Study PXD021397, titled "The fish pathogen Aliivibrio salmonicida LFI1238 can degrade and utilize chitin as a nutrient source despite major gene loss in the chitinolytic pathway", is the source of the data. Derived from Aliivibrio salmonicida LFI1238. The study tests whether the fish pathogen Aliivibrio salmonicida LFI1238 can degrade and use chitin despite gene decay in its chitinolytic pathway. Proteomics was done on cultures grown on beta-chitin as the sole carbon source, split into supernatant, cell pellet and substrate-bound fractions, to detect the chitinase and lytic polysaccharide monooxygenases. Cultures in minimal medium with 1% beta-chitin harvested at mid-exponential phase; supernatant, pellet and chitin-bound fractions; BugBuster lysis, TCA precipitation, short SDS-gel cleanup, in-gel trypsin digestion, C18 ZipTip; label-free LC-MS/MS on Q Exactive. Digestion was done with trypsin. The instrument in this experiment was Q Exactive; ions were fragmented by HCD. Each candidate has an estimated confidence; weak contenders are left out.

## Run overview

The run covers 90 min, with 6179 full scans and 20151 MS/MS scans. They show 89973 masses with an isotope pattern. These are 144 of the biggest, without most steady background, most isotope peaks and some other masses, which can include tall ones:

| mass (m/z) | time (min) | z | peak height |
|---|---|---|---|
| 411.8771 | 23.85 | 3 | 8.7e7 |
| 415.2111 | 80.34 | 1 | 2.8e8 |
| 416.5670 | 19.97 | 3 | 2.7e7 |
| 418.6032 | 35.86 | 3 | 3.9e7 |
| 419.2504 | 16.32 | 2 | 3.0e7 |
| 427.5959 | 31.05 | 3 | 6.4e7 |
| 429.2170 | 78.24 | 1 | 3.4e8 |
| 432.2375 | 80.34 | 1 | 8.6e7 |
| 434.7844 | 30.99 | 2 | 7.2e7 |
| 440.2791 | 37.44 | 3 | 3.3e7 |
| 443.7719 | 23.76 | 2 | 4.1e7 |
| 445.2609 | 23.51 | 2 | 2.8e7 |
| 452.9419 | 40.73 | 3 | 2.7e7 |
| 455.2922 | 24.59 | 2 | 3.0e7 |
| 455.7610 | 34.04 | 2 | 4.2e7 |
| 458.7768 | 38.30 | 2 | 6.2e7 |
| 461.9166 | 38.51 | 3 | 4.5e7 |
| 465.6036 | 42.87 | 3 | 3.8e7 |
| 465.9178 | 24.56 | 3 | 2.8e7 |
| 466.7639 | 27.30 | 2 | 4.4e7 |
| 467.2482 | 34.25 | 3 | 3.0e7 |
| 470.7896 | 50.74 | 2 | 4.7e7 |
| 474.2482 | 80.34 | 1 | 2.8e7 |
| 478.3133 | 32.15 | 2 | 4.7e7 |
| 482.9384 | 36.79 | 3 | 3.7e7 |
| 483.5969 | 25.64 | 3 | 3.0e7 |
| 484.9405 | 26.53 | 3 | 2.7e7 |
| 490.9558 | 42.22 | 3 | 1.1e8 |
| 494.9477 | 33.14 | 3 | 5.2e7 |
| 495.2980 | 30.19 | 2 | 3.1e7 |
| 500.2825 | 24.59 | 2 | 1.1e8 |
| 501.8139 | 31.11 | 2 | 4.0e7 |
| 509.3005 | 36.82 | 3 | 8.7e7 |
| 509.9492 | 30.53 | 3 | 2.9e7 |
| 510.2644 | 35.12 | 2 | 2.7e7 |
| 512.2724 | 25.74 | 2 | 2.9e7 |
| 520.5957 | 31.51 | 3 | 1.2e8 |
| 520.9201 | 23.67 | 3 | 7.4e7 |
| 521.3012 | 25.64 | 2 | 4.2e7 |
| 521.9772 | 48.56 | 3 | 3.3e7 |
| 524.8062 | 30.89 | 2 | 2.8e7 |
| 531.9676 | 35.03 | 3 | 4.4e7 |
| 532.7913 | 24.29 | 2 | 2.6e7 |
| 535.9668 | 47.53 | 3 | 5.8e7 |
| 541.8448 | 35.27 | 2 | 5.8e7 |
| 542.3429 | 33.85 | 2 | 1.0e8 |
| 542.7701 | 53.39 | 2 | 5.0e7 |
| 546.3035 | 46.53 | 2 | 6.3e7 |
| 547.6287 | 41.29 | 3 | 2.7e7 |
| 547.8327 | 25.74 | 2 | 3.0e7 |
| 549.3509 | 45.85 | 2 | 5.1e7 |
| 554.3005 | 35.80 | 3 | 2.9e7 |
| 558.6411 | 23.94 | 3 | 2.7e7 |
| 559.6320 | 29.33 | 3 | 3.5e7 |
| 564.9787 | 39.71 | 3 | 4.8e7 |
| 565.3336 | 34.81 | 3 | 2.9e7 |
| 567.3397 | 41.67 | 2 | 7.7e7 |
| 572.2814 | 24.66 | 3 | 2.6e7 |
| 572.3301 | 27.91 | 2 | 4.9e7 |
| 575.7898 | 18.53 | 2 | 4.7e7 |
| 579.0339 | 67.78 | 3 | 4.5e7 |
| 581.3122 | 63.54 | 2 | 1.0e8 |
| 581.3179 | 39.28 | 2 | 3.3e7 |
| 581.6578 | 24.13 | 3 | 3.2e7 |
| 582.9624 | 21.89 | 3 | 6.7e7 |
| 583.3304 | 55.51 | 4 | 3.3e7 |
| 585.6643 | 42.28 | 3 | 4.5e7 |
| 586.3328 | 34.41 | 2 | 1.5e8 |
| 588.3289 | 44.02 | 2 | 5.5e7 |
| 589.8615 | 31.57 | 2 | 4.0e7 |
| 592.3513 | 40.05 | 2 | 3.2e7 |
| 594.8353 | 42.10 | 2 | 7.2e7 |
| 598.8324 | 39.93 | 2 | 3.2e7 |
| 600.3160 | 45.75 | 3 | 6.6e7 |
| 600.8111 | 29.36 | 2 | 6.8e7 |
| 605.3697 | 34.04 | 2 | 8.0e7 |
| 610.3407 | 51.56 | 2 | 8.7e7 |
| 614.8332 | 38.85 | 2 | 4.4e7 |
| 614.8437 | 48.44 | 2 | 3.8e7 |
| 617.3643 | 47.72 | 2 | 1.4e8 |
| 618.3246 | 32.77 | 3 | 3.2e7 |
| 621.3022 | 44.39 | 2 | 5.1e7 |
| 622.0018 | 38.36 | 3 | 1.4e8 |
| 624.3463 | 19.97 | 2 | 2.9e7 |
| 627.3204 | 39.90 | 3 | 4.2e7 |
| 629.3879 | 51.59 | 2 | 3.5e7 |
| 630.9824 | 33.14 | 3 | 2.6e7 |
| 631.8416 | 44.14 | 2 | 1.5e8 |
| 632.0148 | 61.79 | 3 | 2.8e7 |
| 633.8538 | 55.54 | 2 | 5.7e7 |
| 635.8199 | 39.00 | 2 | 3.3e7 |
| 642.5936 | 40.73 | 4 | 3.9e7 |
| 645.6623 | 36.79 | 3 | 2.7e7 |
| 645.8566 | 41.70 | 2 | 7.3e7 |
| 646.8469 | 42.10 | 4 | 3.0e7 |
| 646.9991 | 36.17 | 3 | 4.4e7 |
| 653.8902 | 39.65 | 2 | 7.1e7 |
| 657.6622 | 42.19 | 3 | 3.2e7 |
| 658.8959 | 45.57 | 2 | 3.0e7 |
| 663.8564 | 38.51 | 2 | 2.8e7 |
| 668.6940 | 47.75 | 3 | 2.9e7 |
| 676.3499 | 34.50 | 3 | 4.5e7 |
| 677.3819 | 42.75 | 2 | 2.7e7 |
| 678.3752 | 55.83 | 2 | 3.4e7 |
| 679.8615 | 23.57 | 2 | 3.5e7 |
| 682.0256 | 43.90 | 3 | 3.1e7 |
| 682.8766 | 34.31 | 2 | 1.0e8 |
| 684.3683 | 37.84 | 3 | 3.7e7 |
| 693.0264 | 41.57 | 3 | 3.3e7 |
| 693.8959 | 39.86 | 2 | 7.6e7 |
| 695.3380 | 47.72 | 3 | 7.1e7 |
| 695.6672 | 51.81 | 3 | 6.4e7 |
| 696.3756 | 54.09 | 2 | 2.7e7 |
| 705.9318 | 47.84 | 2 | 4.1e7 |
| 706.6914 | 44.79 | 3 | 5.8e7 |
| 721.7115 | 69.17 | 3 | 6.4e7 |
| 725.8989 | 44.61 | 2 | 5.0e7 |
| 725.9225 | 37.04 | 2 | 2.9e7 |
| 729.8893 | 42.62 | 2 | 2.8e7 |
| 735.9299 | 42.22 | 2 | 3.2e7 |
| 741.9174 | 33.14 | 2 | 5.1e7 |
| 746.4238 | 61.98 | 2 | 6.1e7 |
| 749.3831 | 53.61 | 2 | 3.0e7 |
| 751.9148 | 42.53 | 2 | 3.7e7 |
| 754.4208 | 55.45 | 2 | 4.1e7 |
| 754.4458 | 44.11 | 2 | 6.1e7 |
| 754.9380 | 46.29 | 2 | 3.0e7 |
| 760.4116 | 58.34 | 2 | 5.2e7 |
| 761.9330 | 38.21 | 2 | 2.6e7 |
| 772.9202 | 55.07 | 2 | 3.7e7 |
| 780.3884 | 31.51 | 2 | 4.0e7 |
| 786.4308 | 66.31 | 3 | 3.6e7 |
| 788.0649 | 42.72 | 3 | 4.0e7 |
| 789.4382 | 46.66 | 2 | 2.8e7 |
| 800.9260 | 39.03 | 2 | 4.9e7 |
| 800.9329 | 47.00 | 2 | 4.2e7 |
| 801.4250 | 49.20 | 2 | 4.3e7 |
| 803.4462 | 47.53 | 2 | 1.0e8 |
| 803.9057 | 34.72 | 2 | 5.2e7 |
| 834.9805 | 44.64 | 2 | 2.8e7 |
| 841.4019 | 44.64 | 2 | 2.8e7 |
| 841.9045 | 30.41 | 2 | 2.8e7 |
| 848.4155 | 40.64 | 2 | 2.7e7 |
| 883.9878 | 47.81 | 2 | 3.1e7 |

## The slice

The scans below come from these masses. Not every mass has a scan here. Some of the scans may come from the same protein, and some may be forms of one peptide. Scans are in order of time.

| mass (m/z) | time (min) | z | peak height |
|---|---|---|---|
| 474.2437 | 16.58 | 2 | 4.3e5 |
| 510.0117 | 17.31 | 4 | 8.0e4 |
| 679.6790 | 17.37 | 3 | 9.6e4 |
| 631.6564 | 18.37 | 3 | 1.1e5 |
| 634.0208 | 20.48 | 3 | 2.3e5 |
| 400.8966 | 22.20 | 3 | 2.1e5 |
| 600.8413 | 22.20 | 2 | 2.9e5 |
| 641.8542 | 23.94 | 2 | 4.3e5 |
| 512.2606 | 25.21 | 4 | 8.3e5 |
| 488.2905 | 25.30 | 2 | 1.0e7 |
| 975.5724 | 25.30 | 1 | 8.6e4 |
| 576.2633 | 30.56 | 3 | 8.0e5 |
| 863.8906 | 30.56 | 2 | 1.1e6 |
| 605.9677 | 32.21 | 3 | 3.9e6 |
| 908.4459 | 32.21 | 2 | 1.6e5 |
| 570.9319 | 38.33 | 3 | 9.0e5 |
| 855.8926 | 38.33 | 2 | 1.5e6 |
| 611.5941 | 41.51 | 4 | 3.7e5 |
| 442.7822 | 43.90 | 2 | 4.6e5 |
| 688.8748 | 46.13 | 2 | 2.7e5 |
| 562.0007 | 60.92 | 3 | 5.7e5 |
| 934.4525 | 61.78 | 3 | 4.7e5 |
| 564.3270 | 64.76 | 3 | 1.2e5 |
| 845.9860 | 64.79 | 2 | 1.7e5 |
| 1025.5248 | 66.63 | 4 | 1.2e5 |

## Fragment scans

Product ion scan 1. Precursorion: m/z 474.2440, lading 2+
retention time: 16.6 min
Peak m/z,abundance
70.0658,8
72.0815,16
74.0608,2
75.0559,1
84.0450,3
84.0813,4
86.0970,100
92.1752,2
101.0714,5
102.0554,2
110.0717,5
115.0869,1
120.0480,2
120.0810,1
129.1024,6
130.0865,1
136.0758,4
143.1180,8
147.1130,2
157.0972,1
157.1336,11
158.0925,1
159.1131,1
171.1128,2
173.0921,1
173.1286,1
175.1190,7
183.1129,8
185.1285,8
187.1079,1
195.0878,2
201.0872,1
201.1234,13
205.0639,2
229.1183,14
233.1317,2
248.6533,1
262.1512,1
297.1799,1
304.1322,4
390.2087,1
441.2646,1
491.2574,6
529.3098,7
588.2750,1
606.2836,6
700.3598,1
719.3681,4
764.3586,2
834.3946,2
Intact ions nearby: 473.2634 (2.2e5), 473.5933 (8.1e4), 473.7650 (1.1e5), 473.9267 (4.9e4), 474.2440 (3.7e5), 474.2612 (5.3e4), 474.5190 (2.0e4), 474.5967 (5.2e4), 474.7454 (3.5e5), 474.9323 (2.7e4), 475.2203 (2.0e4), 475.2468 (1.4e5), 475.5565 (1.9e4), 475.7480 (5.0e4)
Possible peptides: {"LDLDTQSR": 0.99}
Peaks accounted for:
- immonium L/I, 86.10
- b2, 229.12
- a2, 201.12
- y1, 175.12
- y4, 491.26
- y5, 606.28
- immonium Q, 101.07
- y6, 719.37
- immonium Q-NH3, 84.05
- immonium T, 74.06
- y7, 834.39
- y2, 262.15
- y3, 390.21
- y1-NH3, 158.09
- y5-H2O, 588.28

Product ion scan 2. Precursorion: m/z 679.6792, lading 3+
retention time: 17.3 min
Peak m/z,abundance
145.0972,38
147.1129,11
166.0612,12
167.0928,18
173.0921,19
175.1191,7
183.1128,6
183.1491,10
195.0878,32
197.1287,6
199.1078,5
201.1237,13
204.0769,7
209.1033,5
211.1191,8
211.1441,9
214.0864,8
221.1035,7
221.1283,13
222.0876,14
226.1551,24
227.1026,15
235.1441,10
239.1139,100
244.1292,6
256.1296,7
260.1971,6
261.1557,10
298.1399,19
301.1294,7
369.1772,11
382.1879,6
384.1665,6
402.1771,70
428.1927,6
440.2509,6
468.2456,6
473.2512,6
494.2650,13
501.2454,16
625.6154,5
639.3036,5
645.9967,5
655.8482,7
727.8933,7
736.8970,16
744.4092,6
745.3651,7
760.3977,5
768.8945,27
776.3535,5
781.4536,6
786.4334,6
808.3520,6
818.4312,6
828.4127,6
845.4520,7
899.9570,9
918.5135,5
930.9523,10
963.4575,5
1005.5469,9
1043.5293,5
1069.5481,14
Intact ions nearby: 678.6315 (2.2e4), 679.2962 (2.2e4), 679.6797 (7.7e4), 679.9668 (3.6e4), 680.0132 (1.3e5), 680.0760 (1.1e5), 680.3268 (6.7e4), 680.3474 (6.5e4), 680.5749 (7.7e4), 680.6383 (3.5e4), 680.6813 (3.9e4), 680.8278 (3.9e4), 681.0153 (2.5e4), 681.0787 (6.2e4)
Possible peptides: {"THYVPEAAVSHTHISM[Oxidation]LK": 0.99}
Peaks accounted for:
- b2, 239.11
- b3, 402.18
- y14^2, 768.89
- int. PEA, 298.14
- y14-CH4SO^2, 736.90
- b4, 501.25
- int. PE, 227.10
- y9, 1069.55
- int. IS, 201.12
- y4, 494.27
- y1, 147.11
- int. PEAA, 369.18
- y16^2, 899.96
- y9-CH4SO, 1005.55
- a2, 211.12
- y12^2, 655.85
- b2-H2O, 221.10
- y7, 845.45
- int. HY, 301.13
- y15-CH4SO^2, 786.43
- int. PEAAV, 468.25
- int. VP, 197.13
- y15^2, 818.43
- y6, 744.41
- a4, 473.25
- int. IS-H2O, 183.11
- b3-H2O, 384.17
- y7-CH4SO, 781.45
- y2, 260.20
- y17^3, 646.00
- y8-CH4SO, 918.51
- int. PE-CO, 199.11

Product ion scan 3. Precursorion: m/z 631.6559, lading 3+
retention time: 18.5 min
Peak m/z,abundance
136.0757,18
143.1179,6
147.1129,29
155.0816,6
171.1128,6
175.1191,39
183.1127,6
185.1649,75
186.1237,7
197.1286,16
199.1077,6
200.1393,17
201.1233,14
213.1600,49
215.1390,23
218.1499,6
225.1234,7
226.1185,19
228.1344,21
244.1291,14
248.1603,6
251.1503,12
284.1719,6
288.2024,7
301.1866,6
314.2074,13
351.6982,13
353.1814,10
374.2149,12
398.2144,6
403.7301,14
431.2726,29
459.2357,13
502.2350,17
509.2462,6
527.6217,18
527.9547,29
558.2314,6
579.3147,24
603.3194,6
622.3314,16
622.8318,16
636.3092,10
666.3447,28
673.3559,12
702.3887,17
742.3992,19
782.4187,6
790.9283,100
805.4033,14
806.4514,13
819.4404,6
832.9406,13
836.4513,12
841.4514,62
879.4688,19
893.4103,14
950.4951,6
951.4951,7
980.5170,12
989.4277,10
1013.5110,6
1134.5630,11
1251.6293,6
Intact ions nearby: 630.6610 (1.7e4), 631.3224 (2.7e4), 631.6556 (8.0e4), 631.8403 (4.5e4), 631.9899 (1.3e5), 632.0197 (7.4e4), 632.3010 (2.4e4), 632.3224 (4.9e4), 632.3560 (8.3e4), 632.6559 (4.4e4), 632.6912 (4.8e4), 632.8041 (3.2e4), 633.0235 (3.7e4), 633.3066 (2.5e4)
Possible peptides: {"AGVQC[Carbamidomethyl]ADKINAVSPTYAK": 0.90}
Peaks accounted for:
- y1, 147.11
- y6, 666.34
- y5, 579.31
- b3, 228.13
- immonium Y, 136.08
- a3, 200.14
- y2-NH3, 201.12
- y8, 836.45
- y9+i, 951.50
- y2, 218.15
- y9, 950.50
Likely co-fragmented peptide: LVTPGIRPVGSDVGDQKR/3 at m/z 632.02, with y1 175.12, b2 213.16, b3 314.21, y3 431.27, y5 603.32, y6 702.39

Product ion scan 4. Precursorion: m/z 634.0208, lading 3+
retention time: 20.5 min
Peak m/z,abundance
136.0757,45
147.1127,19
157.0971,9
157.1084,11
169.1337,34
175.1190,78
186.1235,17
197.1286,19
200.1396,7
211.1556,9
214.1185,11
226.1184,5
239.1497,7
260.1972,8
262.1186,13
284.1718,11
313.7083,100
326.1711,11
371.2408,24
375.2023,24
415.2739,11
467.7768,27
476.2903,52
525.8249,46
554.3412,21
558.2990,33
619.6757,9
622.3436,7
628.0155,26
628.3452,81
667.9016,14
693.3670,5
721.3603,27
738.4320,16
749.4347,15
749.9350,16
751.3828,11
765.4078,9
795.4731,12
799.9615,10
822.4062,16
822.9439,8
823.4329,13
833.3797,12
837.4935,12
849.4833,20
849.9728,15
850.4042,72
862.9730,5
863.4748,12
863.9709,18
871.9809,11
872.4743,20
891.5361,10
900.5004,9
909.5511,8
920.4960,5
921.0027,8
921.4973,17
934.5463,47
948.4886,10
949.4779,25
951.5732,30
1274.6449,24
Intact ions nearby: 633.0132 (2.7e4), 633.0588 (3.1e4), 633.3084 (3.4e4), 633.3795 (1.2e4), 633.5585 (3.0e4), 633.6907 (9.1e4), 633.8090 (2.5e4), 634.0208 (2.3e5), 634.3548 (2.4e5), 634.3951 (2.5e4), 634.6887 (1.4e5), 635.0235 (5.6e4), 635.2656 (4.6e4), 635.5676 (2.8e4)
Possible peptides: no peptide assigned
A peptide near this m/z would explain some peaks: RVGGSTYQVPVEVRPVR/3 at m/z 633.69, with y1 175.12, y3 371.24, b6 558.30, b7 721.36, b9 948.49, y8 951.57

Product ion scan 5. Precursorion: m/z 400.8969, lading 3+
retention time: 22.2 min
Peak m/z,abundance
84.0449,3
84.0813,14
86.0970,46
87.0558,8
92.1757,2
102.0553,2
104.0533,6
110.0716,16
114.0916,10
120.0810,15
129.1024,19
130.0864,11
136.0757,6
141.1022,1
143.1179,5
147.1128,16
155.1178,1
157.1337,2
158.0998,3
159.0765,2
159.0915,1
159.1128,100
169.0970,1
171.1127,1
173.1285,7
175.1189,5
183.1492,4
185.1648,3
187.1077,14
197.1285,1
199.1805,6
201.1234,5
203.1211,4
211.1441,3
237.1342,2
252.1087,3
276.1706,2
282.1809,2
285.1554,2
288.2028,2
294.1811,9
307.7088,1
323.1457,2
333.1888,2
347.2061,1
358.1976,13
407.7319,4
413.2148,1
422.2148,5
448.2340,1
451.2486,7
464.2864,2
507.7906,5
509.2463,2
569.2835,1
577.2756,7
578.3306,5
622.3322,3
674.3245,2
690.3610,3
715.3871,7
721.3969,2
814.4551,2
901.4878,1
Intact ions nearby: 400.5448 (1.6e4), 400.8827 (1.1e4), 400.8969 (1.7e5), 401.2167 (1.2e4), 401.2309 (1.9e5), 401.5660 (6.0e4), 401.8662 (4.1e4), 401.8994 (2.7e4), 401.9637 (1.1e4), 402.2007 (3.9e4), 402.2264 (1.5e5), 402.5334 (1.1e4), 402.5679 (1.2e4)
Possible peptides: {"SVLSVHNAVFK": 0.99}
Peaks accounted for:
- a2, 159.11
- immonium L/I, 86.10
- y1-H2O, 129.10
- y1, 147.11
- immonium H, 110.07
- immonium F, 120.08
- b2, 187.11
- immonium K-NH3, 84.08
- y6^2, 358.20
- y1-NH3, 130.09
- y2, 294.18
- immonium N, 87.06
- int. LS-CO, 173.13
- y8^2, 451.25
- y6, 715.39
- int. AV-CO, 143.12
- int. VHNA, 422.21
- int. LS, 201.12
- y9^2, 507.79
- y5, 578.33
- y7^2, 407.73
- int. HN, 252.11
- int. NAV, 285.16
- int. VH, 237.13
- y7, 814.46
- y4, 464.29
- y2-H2O, 276.17
- int. HNA, 323.15
- b3-H2O, 282.18
- y8, 901.49
- y3^2, 197.13
- int. AV, 171.11
- b2-H2O, 169.10

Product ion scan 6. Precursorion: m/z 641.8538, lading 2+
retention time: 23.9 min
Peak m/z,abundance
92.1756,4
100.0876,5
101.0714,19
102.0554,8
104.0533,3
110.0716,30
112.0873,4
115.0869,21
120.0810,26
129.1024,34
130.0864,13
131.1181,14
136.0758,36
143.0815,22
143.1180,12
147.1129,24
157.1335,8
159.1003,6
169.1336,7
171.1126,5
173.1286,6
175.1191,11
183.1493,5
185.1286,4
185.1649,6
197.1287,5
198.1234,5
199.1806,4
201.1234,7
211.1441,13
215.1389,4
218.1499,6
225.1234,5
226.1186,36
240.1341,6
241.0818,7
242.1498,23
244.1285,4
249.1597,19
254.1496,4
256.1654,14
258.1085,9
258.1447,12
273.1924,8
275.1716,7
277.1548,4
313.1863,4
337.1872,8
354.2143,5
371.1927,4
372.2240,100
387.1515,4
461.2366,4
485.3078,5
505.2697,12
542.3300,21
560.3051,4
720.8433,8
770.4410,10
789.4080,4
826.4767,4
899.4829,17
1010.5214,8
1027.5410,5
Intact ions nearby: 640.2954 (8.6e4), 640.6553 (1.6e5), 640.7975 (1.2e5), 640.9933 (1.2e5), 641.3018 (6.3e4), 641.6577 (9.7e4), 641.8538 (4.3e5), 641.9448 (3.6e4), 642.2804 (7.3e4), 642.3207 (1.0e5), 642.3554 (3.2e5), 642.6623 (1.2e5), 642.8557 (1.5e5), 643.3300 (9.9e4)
Possible peptides: {"AALQEEVGLPQK": 0.99}
Peaks accounted for:
- y3, 372.22
- y1-H2O, 129.10
- y1, 147.11
- b2, 143.08
- y5, 542.33
- a2, 115.09
- immonium Q, 101.07
- y8, 899.48
- b3, 256.17
- y1-NH3, 130.09
- y2-NH3, 258.14
- y9-H2O^2, 505.27
- y7, 770.44
- immonium E, 102.06
- y9-NH3, 1010.52
- y2, 275.17
- y9, 1027.54
- y3-H2O, 354.21
- y4, 485.31
- int. ALQ, 313.19
- int. LQE, 371.19
- int. QEE, 387.15

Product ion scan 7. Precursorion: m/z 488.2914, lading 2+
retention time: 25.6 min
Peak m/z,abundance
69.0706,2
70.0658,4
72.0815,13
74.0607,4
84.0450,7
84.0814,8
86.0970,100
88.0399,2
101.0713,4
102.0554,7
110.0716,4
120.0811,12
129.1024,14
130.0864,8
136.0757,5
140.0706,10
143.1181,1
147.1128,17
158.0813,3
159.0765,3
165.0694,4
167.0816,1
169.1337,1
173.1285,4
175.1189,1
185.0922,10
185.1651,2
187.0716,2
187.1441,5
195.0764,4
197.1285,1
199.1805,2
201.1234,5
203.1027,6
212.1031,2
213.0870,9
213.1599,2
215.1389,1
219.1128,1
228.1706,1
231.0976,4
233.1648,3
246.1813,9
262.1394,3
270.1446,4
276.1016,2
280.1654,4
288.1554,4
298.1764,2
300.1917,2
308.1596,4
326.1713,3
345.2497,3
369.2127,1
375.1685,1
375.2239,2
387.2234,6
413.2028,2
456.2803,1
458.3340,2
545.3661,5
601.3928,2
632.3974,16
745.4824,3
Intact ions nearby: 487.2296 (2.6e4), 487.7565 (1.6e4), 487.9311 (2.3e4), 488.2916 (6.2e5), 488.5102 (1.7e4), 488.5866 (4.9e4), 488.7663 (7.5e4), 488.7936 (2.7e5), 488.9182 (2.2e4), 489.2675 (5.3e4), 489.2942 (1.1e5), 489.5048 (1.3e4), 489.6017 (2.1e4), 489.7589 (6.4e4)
Possible peptides: {"ETISSLVVK": 0.99}
Peaks accounted for:
- immonium L/I, 86.10
- y1, 147.11
- y6, 632.40
- y1-H2O, 129.10
- immonium V, 72.08
- y2, 246.18
- b2-H2O, 213.09
- y1-NH3, 130.09
- immonium K-NH3, 84.08
- immonium E-H2O, 84.05
- a1, 102.06
- a2, 203.10
- int. SSLV, 387.22
- int. IS, 201.12
- y5, 545.37
- int. TI-CO, 187.14
- immonium T, 74.06
- int. ISS-H2O, 270.14
- int. ISS, 288.16
- int. IS-CO, 173.13
- b2, 231.10
- y7, 745.48
- y3, 345.25
- b3-H2O, 326.17
- int. SLV, 300.19
- b4-H2O, 413.20
- int. LV, 213.16
- y4, 458.33
- int. LV-CO, 185.17
- int. TI-H2O, 197.13
- y2-H2O, 228.17
- int. TI, 215.14

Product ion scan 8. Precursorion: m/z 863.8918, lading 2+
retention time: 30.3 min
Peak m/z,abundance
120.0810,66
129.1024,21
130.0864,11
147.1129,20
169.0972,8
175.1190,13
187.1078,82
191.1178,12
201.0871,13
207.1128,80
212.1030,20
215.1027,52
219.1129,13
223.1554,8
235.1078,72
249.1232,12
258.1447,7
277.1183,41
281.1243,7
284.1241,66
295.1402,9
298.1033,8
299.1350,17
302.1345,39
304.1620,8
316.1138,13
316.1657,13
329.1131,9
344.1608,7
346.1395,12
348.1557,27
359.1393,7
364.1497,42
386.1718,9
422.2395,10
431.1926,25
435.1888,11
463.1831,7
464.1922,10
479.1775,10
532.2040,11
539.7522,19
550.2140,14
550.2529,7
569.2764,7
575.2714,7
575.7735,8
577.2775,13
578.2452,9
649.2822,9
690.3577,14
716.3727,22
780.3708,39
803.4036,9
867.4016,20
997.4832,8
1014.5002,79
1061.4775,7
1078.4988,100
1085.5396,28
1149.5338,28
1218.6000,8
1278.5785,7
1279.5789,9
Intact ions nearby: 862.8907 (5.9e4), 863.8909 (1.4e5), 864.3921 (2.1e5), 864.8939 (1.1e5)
Possible peptides: {"DVSFEAPNSPNM[Oxidation]FQK": 0.99}
Peaks accounted for:
- y9, 1078.50
- a2, 187.11
- int. SF-CO, 207.11
- y9-CH4SO, 1014.50
- int. SF, 235.11
- immonium F, 120.08
- b3-H2O, 284.12
- b2, 215.10
- int. SFE, 364.15
- int. FE, 277.12
- y6, 780.37
- b3, 302.13
- y10, 1149.53
- y10-CH4SO, 1085.54
- int. FEA, 348.16
- b4-H2O, 431.19
- y6-CH4SO, 716.37
- y1-H2O, 129.10
- int. PN, 212.10
- y7, 867.40
- y1, 147.11
- y9^2, 539.75
- int. PNS, 299.14
- int. EA, 201.09
- int. FE-CO, 249.12
- int. SFE-H2O, 346.14
- int. SFEA, 435.19
- y1-NH3, 130.09
- y3, 422.24
- y7-CH4SO, 803.40
- b5, 578.25
- y11+i, 1279.58
- b6, 649.28
- y10^2+i, 575.77
- int. AP, 169.10
- int. PNS-H2O, 281.12
- y4, 569.28
- y2-NH3, 258.14
- y10^2, 575.27
- a5, 550.25
- y9-NH3, 1061.48
- int. PNM[Oxidation], 359.14
- y11, 1278.58

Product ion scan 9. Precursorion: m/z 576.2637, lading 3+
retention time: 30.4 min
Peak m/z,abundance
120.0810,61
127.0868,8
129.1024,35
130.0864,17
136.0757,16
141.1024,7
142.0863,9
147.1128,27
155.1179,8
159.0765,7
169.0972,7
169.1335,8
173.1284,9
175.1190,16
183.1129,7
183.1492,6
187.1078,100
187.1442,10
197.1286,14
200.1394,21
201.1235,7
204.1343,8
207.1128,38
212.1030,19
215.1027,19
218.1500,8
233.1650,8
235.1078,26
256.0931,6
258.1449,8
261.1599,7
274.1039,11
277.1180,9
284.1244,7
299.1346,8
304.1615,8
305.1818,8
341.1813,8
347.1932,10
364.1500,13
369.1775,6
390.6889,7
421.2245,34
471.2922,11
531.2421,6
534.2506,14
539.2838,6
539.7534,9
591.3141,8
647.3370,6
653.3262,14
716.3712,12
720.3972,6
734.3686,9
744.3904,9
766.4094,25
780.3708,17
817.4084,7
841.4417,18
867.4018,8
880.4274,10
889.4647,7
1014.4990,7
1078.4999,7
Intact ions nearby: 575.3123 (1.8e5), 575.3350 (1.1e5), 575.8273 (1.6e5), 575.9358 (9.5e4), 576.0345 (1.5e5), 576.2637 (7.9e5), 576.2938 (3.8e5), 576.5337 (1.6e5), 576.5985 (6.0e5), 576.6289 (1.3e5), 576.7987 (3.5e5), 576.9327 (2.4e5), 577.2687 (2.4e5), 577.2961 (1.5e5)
The same neutral mass as scan 8, in a different charge state and at about the same time. Recurring here: that scan's b2, y1, y6, y7, y9 and y9^2.
Possible peptides: {"DVSFEAPNSPNM[Oxidation]FQK": 0.90}
Peaks accounted for:
- a2, 187.11
- immonium F, 120.08
- y1-H2O, 129.10
- y1, 147.11
- b2, 215.10
- y1-NH3, 130.09
- y6, 780.37
- int. SFE, 364.15
- y6-CH4SO, 716.37
- y9^2, 539.75
- y7, 867.40
- y2-NH3, 258.14
- int. PNS, 299.13
- b3-H2O, 284.12
- y6^2, 390.69
- y9, 1078.50
- y9-CH4SO, 1014.50
- y9-NH3^2, 531.24
Likely co-fragmented peptide: VPLPPLTEER/2 at m/z 575.83, with y1 175.12, b2 197.13, y2 304.16, y4 534.25, y5 647.34, y6 744.39, y7 841.44

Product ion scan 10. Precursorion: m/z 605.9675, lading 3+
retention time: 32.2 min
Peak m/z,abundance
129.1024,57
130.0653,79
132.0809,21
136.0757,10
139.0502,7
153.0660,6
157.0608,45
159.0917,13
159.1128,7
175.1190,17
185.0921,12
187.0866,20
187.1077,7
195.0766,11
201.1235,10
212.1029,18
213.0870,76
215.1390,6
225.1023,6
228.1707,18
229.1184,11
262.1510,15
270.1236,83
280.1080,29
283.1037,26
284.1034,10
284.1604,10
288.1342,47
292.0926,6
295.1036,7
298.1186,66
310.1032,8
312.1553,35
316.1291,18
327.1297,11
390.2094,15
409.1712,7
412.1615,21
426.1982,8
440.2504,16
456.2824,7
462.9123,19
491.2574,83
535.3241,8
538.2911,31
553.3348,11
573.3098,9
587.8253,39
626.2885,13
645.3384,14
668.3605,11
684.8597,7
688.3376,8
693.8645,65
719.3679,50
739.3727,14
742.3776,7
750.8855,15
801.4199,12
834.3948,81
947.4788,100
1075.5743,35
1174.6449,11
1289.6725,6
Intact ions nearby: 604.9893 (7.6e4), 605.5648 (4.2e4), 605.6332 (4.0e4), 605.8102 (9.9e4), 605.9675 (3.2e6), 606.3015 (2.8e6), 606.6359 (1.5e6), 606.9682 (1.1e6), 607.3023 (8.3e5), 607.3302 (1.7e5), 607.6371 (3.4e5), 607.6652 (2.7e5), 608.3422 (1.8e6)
Relative to scan 1, this peptide measures about 868.41 Da heavier. The peaks in common include scan 1's y1, y2, y3, y4, y6 and y7.
Possible peptides: {"EWNPDVKLDLDTQSR": 0.99}
Peaks accounted for:
- y8, 947.48
- y4, 491.26
- y7, 834.39
- int. PD, 213.09
- b2-H2O, 298.12
- y12^2, 693.86
- y6, 719.37
- a2, 288.13
- y10^2, 587.83
- int. PDV, 312.16
- y9, 1075.57
- y9^2, 538.29
- b3-H2O, 412.16
- y12^3, 462.91
- b2, 316.13
- int. VK, 228.17
- int. NP, 212.10
- y1, 175.12
- int. PDVK, 440.25
- y13^2, 750.89
- y2, 262.15
- y3, 390.21
- y11^2, 645.34
- immonium W, 159.09
- int. PD-CO, 185.09
- y10, 1174.64
- int. NPD, 327.13
- int. PDVKLD, 668.36
- int. LD, 229.12
- int. PDVKL, 553.33
- int. LD-CO, 201.12
- int. NPDV, 426.20
- int. DVKL, 456.28
- y13-NH3^2, 742.38
- y12-H2O^2, 684.86
- y11, 1289.67

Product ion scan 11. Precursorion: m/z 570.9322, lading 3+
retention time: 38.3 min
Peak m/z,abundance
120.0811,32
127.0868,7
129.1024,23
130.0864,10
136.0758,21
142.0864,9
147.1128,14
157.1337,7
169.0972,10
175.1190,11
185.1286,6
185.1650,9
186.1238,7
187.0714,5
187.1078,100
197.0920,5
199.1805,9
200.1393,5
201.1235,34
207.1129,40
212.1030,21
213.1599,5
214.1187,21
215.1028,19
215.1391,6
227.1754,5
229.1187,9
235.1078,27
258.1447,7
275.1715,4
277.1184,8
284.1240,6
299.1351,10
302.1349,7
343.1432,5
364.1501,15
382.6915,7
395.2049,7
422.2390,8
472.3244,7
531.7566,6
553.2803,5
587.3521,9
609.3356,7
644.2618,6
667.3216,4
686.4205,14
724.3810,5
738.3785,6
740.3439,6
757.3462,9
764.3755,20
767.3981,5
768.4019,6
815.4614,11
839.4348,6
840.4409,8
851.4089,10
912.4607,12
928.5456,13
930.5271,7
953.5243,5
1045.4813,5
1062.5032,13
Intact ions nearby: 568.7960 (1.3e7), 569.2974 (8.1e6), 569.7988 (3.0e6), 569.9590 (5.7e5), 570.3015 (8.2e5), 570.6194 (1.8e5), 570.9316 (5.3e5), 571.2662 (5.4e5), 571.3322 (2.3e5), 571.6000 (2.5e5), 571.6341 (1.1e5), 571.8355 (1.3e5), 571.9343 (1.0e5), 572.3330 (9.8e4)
Relative to scan 8, this peptide measures about 15.99 Da lighter. Shared peaks include that scan's b2, b3, y1 and y3. Shifted by that mass, divided by the ion's charge: scan 8's y4 to 553.28, y6 to 764.38, y7 to 851.41, y9 to 1062.50, y9^2 to 531.76.
Possible peptides: {"DVSFEAPNSPNMFQK": 0.99}
Peaks accounted for:
- a2, 187.11
- immonium F, 120.08
- y1-H2O, 129.10
- y6, 764.38
- b2, 215.10
- int. SFE, 364.15
- y1, 147.11
- y9, 1062.50
- y7, 851.41
- int. PNS, 299.14
- y1-NH3, 130.09
- y3, 422.24
- y2-NH3, 258.14
- b3, 302.13
- y6^2, 382.69
- b3-H2O, 284.12
- y9^2, 531.76
- y9-NH3, 1045.48
- int. PNM, 343.14
- y4, 553.28
- b2-H2O, 197.09
- y2, 275.17
- y5, 667.32

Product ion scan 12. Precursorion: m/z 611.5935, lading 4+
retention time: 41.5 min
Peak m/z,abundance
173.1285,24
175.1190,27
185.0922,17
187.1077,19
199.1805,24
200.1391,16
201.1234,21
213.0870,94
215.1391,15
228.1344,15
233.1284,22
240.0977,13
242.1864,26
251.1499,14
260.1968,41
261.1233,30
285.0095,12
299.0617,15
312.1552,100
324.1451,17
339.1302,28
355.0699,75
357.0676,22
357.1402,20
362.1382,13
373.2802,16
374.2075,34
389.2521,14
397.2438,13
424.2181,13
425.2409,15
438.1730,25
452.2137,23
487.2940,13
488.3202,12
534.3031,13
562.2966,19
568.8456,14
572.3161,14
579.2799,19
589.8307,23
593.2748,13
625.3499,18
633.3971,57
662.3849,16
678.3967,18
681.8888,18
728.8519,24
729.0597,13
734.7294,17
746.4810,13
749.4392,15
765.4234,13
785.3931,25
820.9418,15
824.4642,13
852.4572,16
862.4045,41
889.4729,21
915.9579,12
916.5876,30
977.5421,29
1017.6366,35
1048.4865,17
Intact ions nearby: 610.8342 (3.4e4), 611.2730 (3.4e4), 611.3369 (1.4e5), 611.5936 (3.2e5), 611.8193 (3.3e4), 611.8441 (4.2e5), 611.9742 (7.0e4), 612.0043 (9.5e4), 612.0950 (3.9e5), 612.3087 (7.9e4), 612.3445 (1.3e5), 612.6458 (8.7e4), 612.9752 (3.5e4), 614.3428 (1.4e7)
Possible peptides: {"IKPDVIHANDWHTGLLPYLLK": 0.90}
Peaks accounted for:
- int. PDV, 312.16
- y5, 633.40
- y2, 260.20
- y9, 1017.64
- int. LPY, 374.21
- y8, 916.59
- b2, 242.19
- int. HAND, 438.17
- y15^2, 889.47
- int. PDVIH, 562.30
- y19^3, 734.73
- y3, 373.28
- y14^2, 820.94
- int. PDVI, 425.24
- y10-H2O^2, 568.85
- y6, 746.48
- int. LLPY, 487.29

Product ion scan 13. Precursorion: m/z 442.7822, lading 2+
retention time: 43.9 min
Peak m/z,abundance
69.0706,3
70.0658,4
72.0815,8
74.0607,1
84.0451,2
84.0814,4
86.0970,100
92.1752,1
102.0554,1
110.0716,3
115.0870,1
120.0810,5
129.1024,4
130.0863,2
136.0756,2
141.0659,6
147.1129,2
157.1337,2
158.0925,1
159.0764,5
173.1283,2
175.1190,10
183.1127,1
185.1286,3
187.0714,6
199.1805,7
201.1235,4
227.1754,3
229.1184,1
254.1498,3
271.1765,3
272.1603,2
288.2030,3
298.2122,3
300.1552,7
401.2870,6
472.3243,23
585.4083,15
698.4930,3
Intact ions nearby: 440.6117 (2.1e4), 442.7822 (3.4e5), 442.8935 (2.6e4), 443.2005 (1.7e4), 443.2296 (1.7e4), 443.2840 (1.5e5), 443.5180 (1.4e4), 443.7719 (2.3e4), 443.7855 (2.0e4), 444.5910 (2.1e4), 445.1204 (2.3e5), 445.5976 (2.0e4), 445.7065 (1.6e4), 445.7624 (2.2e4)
Possible peptides: {"ADILALIR": 0.99}
Peaks accounted for:
- immonium L/I, 86.10
- y4, 472.32
- y5, 585.41
- y1, 175.12
- int. IL-CO, 199.18
- b3, 300.16
- y3, 401.29
- b2, 187.07
- a2, 159.08
- int. DI-CO, 201.12
- int. IL, 227.18
- y2, 288.20
- y2-NH3, 271.18
- int. LA, 185.13
- y6, 698.49
- int. ILA, 298.21
- a3, 272.16
- int. LA-CO, 157.13
- y1-NH3, 158.09
- int. DI, 229.12

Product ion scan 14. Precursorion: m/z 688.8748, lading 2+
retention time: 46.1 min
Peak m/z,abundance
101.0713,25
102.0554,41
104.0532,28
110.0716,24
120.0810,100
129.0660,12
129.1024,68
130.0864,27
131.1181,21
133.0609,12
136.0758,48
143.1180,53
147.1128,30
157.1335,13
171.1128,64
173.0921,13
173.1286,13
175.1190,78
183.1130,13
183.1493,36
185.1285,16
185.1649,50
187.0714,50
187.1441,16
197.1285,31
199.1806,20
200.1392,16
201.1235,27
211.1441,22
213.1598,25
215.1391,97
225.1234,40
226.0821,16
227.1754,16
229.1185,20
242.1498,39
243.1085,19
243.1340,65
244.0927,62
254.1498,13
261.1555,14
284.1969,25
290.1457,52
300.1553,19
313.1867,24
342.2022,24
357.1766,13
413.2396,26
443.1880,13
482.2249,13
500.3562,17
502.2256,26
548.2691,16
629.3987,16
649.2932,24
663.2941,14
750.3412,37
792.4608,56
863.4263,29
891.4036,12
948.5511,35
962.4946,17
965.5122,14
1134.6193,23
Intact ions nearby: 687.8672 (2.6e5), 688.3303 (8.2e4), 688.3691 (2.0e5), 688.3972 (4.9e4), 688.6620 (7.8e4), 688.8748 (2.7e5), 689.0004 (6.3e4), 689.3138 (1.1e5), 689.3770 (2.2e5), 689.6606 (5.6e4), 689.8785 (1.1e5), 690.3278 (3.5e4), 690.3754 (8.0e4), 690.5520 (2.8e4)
Possible peptides: {"ELGEGVYEVILR": 0.99}
Peaks accounted for:
- a2, 215.14
- y1, 175.12
- b2, 243.13
- int. GEG, 244.09
- y6, 792.46
- immonium Y, 136.08
- a1, 102.06
- b2-H2O, 225.12
- y8, 948.55
- int. EVI, 342.20
- y10, 1134.62
- b3, 300.16
- y4, 500.36
- int. GEG-H2O, 226.08
- y5, 629.40
- int. LGEG, 357.18

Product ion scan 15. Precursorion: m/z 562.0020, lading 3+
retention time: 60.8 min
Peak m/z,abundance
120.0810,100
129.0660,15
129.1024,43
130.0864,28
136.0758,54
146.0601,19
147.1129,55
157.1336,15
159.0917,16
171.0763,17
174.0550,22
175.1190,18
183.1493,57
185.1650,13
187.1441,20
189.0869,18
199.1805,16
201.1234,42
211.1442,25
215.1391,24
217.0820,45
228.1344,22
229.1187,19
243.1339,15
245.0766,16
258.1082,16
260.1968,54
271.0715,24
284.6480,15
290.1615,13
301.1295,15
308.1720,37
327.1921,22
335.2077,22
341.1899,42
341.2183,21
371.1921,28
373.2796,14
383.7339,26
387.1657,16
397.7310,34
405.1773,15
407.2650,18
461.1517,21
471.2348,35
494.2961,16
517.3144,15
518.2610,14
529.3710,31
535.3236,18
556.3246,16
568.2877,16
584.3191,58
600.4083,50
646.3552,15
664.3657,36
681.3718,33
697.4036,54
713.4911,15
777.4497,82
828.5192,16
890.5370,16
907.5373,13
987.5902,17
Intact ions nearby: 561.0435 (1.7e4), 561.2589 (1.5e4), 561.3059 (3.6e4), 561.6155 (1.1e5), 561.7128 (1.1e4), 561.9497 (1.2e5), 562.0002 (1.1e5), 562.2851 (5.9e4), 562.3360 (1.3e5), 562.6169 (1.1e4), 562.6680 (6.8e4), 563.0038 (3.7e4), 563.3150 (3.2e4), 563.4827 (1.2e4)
Possible peptides: {"GIHYLLPILEQFLK": 0.99}
Peaks accounted for:
- immonium F, 120.08
- y6, 777.45
- b5, 584.32
- int. LP-CO, 183.15
- y1, 147.11
- y2, 260.20
- b6, 697.40
- immonium Y, 136.08
- y1-H2O, 129.10
- b3, 308.17
- y5, 664.37
- b4, 471.23
- b7^2, 397.73
- int. LEQ, 371.19
- y1-NH3, 130.09
- int. LP, 211.14
- int. LE-CO, 215.14
- y3, 407.27
- y4, 535.32
- y8, 987.59
- int. EQF-H2O, 387.17
- y7, 890.54
- y8^2, 494.30
- precursor-NH3^3, 556.32
- int. EQ, 258.11
- y5-H2O, 646.36
- int. LE, 243.13
- int. EQF, 405.18
- y4-H2O, 517.31
- int. HY, 301.13
- int. LEQF, 518.26
- b8, 907.54
- b3-H2O, 290.16

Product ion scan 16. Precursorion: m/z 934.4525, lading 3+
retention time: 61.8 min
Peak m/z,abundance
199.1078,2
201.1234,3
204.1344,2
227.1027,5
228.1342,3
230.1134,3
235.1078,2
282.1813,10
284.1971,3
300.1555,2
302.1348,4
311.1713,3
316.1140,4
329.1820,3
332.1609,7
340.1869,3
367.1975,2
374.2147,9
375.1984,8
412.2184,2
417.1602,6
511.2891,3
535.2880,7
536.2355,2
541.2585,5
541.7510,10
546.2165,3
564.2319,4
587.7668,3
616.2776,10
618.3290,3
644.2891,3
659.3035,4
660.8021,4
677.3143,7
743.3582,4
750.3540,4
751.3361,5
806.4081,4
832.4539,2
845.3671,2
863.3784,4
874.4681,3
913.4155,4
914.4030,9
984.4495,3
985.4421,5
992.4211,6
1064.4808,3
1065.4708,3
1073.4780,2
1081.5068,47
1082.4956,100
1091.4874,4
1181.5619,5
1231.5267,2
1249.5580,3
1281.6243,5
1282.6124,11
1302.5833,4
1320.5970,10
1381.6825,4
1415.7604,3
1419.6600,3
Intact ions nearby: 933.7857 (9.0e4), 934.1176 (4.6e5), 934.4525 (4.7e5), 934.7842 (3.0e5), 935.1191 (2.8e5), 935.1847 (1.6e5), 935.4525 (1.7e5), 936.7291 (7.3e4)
Possible peptides: no confident match
A peptide near this m/z would explain some peaks: TAEDFLGEEVTGAVVTVPAYFNDAQR/3 at m/z 933.79, with b3 302.13, y3 374.21, b4 417.16, b5 564.23, b6 677.31, y6 750.35, b8 863.38, y7 913.42, y8 984.45, b9 992.42, y9 1081.51, b10 1091.49, b12 1249.56, y11 1281.62, b13 1320.60, b14 1419.66

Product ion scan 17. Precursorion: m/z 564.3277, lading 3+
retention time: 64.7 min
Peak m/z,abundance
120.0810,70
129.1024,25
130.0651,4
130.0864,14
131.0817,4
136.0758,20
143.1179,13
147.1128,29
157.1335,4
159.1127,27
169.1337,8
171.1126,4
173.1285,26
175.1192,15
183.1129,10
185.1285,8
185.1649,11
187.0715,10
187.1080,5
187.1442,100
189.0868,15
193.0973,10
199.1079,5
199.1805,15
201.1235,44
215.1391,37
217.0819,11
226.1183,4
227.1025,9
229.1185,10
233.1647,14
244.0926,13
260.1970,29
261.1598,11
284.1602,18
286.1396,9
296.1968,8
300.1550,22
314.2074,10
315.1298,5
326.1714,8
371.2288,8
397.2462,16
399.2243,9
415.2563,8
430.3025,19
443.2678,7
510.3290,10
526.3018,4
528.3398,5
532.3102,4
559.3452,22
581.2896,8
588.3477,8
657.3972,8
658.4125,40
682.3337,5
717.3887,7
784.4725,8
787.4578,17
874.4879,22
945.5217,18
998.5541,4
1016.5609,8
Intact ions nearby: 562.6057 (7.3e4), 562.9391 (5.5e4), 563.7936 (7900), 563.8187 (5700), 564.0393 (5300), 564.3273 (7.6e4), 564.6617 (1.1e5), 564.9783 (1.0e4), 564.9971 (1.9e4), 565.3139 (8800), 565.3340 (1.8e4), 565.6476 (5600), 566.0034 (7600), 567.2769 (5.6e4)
Possible peptides: {"TLSILFAASEVEGLIK": 0.99}
Peaks accounted for:
- y3^2, 187.14
- immonium F, 120.08
- int. LS, 201.12
- y6, 658.41
- b2, 215.14
- y2, 260.20
- y1, 147.11
- int. LS-CO, 173.13
- y1-H2O, 129.10
- y5, 559.35
- y8, 874.49
- int. EGL, 300.16
- y4, 430.30
- b3-H2O, 284.16
- y9, 945.52
- y7, 787.46
- b4-H2O, 397.25
- int. SE-CO, 189.09
- y1-NH3, 130.09
- int. LF-CO, 233.16
- int. GL-CO, 143.12
- int. SE, 217.08
- int. LF, 261.16
- int. EG, 187.07
- int. LS-H2O, 183.11
- int. EV, 229.12
- int. LSI, 314.21
- b5-H2O, 510.33
- int. VEGL, 399.22
- int. VEG, 286.14
- int. LSI-H2O, 296.20
- y10, 1016.56
- b6-H2O, 657.40
- b4, 415.26
- b5, 528.34
- y10-H2O, 998.55
- int. GL, 171.11

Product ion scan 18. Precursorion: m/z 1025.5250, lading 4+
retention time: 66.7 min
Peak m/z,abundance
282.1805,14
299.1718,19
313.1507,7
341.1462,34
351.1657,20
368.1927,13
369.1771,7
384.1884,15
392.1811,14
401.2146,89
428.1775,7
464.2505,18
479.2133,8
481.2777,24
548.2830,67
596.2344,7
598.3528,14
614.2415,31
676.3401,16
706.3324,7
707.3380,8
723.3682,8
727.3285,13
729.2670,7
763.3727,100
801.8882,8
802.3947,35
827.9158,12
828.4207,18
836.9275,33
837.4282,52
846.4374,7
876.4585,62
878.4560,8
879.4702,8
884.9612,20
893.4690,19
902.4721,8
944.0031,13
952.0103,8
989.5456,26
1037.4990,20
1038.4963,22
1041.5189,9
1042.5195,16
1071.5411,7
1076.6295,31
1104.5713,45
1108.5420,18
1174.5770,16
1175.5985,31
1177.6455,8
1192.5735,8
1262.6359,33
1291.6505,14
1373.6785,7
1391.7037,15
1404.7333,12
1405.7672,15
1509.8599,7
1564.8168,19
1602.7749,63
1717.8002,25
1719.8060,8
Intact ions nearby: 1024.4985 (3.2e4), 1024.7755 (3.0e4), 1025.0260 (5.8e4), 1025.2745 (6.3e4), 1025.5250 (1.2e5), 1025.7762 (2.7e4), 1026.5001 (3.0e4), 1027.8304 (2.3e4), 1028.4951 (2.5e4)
Possible peptides: unknown

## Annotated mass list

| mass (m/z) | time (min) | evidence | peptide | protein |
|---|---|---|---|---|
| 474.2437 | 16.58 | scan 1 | LDLDTQSR | secB |
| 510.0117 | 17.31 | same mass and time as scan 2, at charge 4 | THYVPEAAVSHTHISM[Oxidation]LK | glgA |
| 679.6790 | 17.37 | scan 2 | THYVPEAAVSHTHISM[Oxidation]LK | glgA |
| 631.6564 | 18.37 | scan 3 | AGVQC[Carbamidomethyl]ADKINAVSPTYAK | glgA |
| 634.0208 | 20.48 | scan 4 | not assigned | - |
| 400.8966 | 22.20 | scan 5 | SVLSVHNAVFK | glgA |
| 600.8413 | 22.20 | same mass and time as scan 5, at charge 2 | SVLSVHNAVFK | glgA |
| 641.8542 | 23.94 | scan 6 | AALQEEVGLPQK | glgA |
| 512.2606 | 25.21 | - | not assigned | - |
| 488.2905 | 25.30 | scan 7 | ETISSLVVK | secB |
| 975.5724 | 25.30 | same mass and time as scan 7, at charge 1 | ETISSLVVK | secB |
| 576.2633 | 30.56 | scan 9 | DVSFEAPNSPNM[Oxidation]FQK | secB |
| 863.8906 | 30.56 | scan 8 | DVSFEAPNSPNM[Oxidation]FQK | secB |
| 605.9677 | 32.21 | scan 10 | EWNPDVKLDLDTQSR | secB |
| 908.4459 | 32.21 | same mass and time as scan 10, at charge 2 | EWNPDVKLDLDTQSR | secB |
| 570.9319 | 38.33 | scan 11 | DVSFEAPNSPNMFQK | secB |
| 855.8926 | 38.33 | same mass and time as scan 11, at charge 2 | DVSFEAPNSPNMFQK | secB |
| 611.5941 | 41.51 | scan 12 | IKPDVIHANDWHTGLLPYLLK | glgA |
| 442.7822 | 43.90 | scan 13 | ADILALIR | epmA |
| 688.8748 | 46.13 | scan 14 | ELGEGVYEVILR | secB |
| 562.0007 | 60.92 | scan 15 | GIHYLLPILEQFLK | glgA |
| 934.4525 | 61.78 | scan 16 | not assigned | - |
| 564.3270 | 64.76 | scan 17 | TLSILFAASEVEGLIK | glgA |
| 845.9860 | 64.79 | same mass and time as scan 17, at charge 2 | TLSILFAASEVEGLIK | glgA |
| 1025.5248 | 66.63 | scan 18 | not assigned | - |

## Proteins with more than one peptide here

- Scans 1, 7, 8, 9, 10, 11 and 14: 5 peptides of Protein-export protein SecB (secB, B6EN68). These scans cover residues 21-62 and 113-121 of its 160 residues.
- Scans 2, 3, 5, 6, 12, 15 and 17: 7 peptides of Glycogen synthase (glgA, B6EQL7). These scans cover residues 5-20, 131-151, 165-175, 191-226, 288-299 and 315-328 of its 482 residues.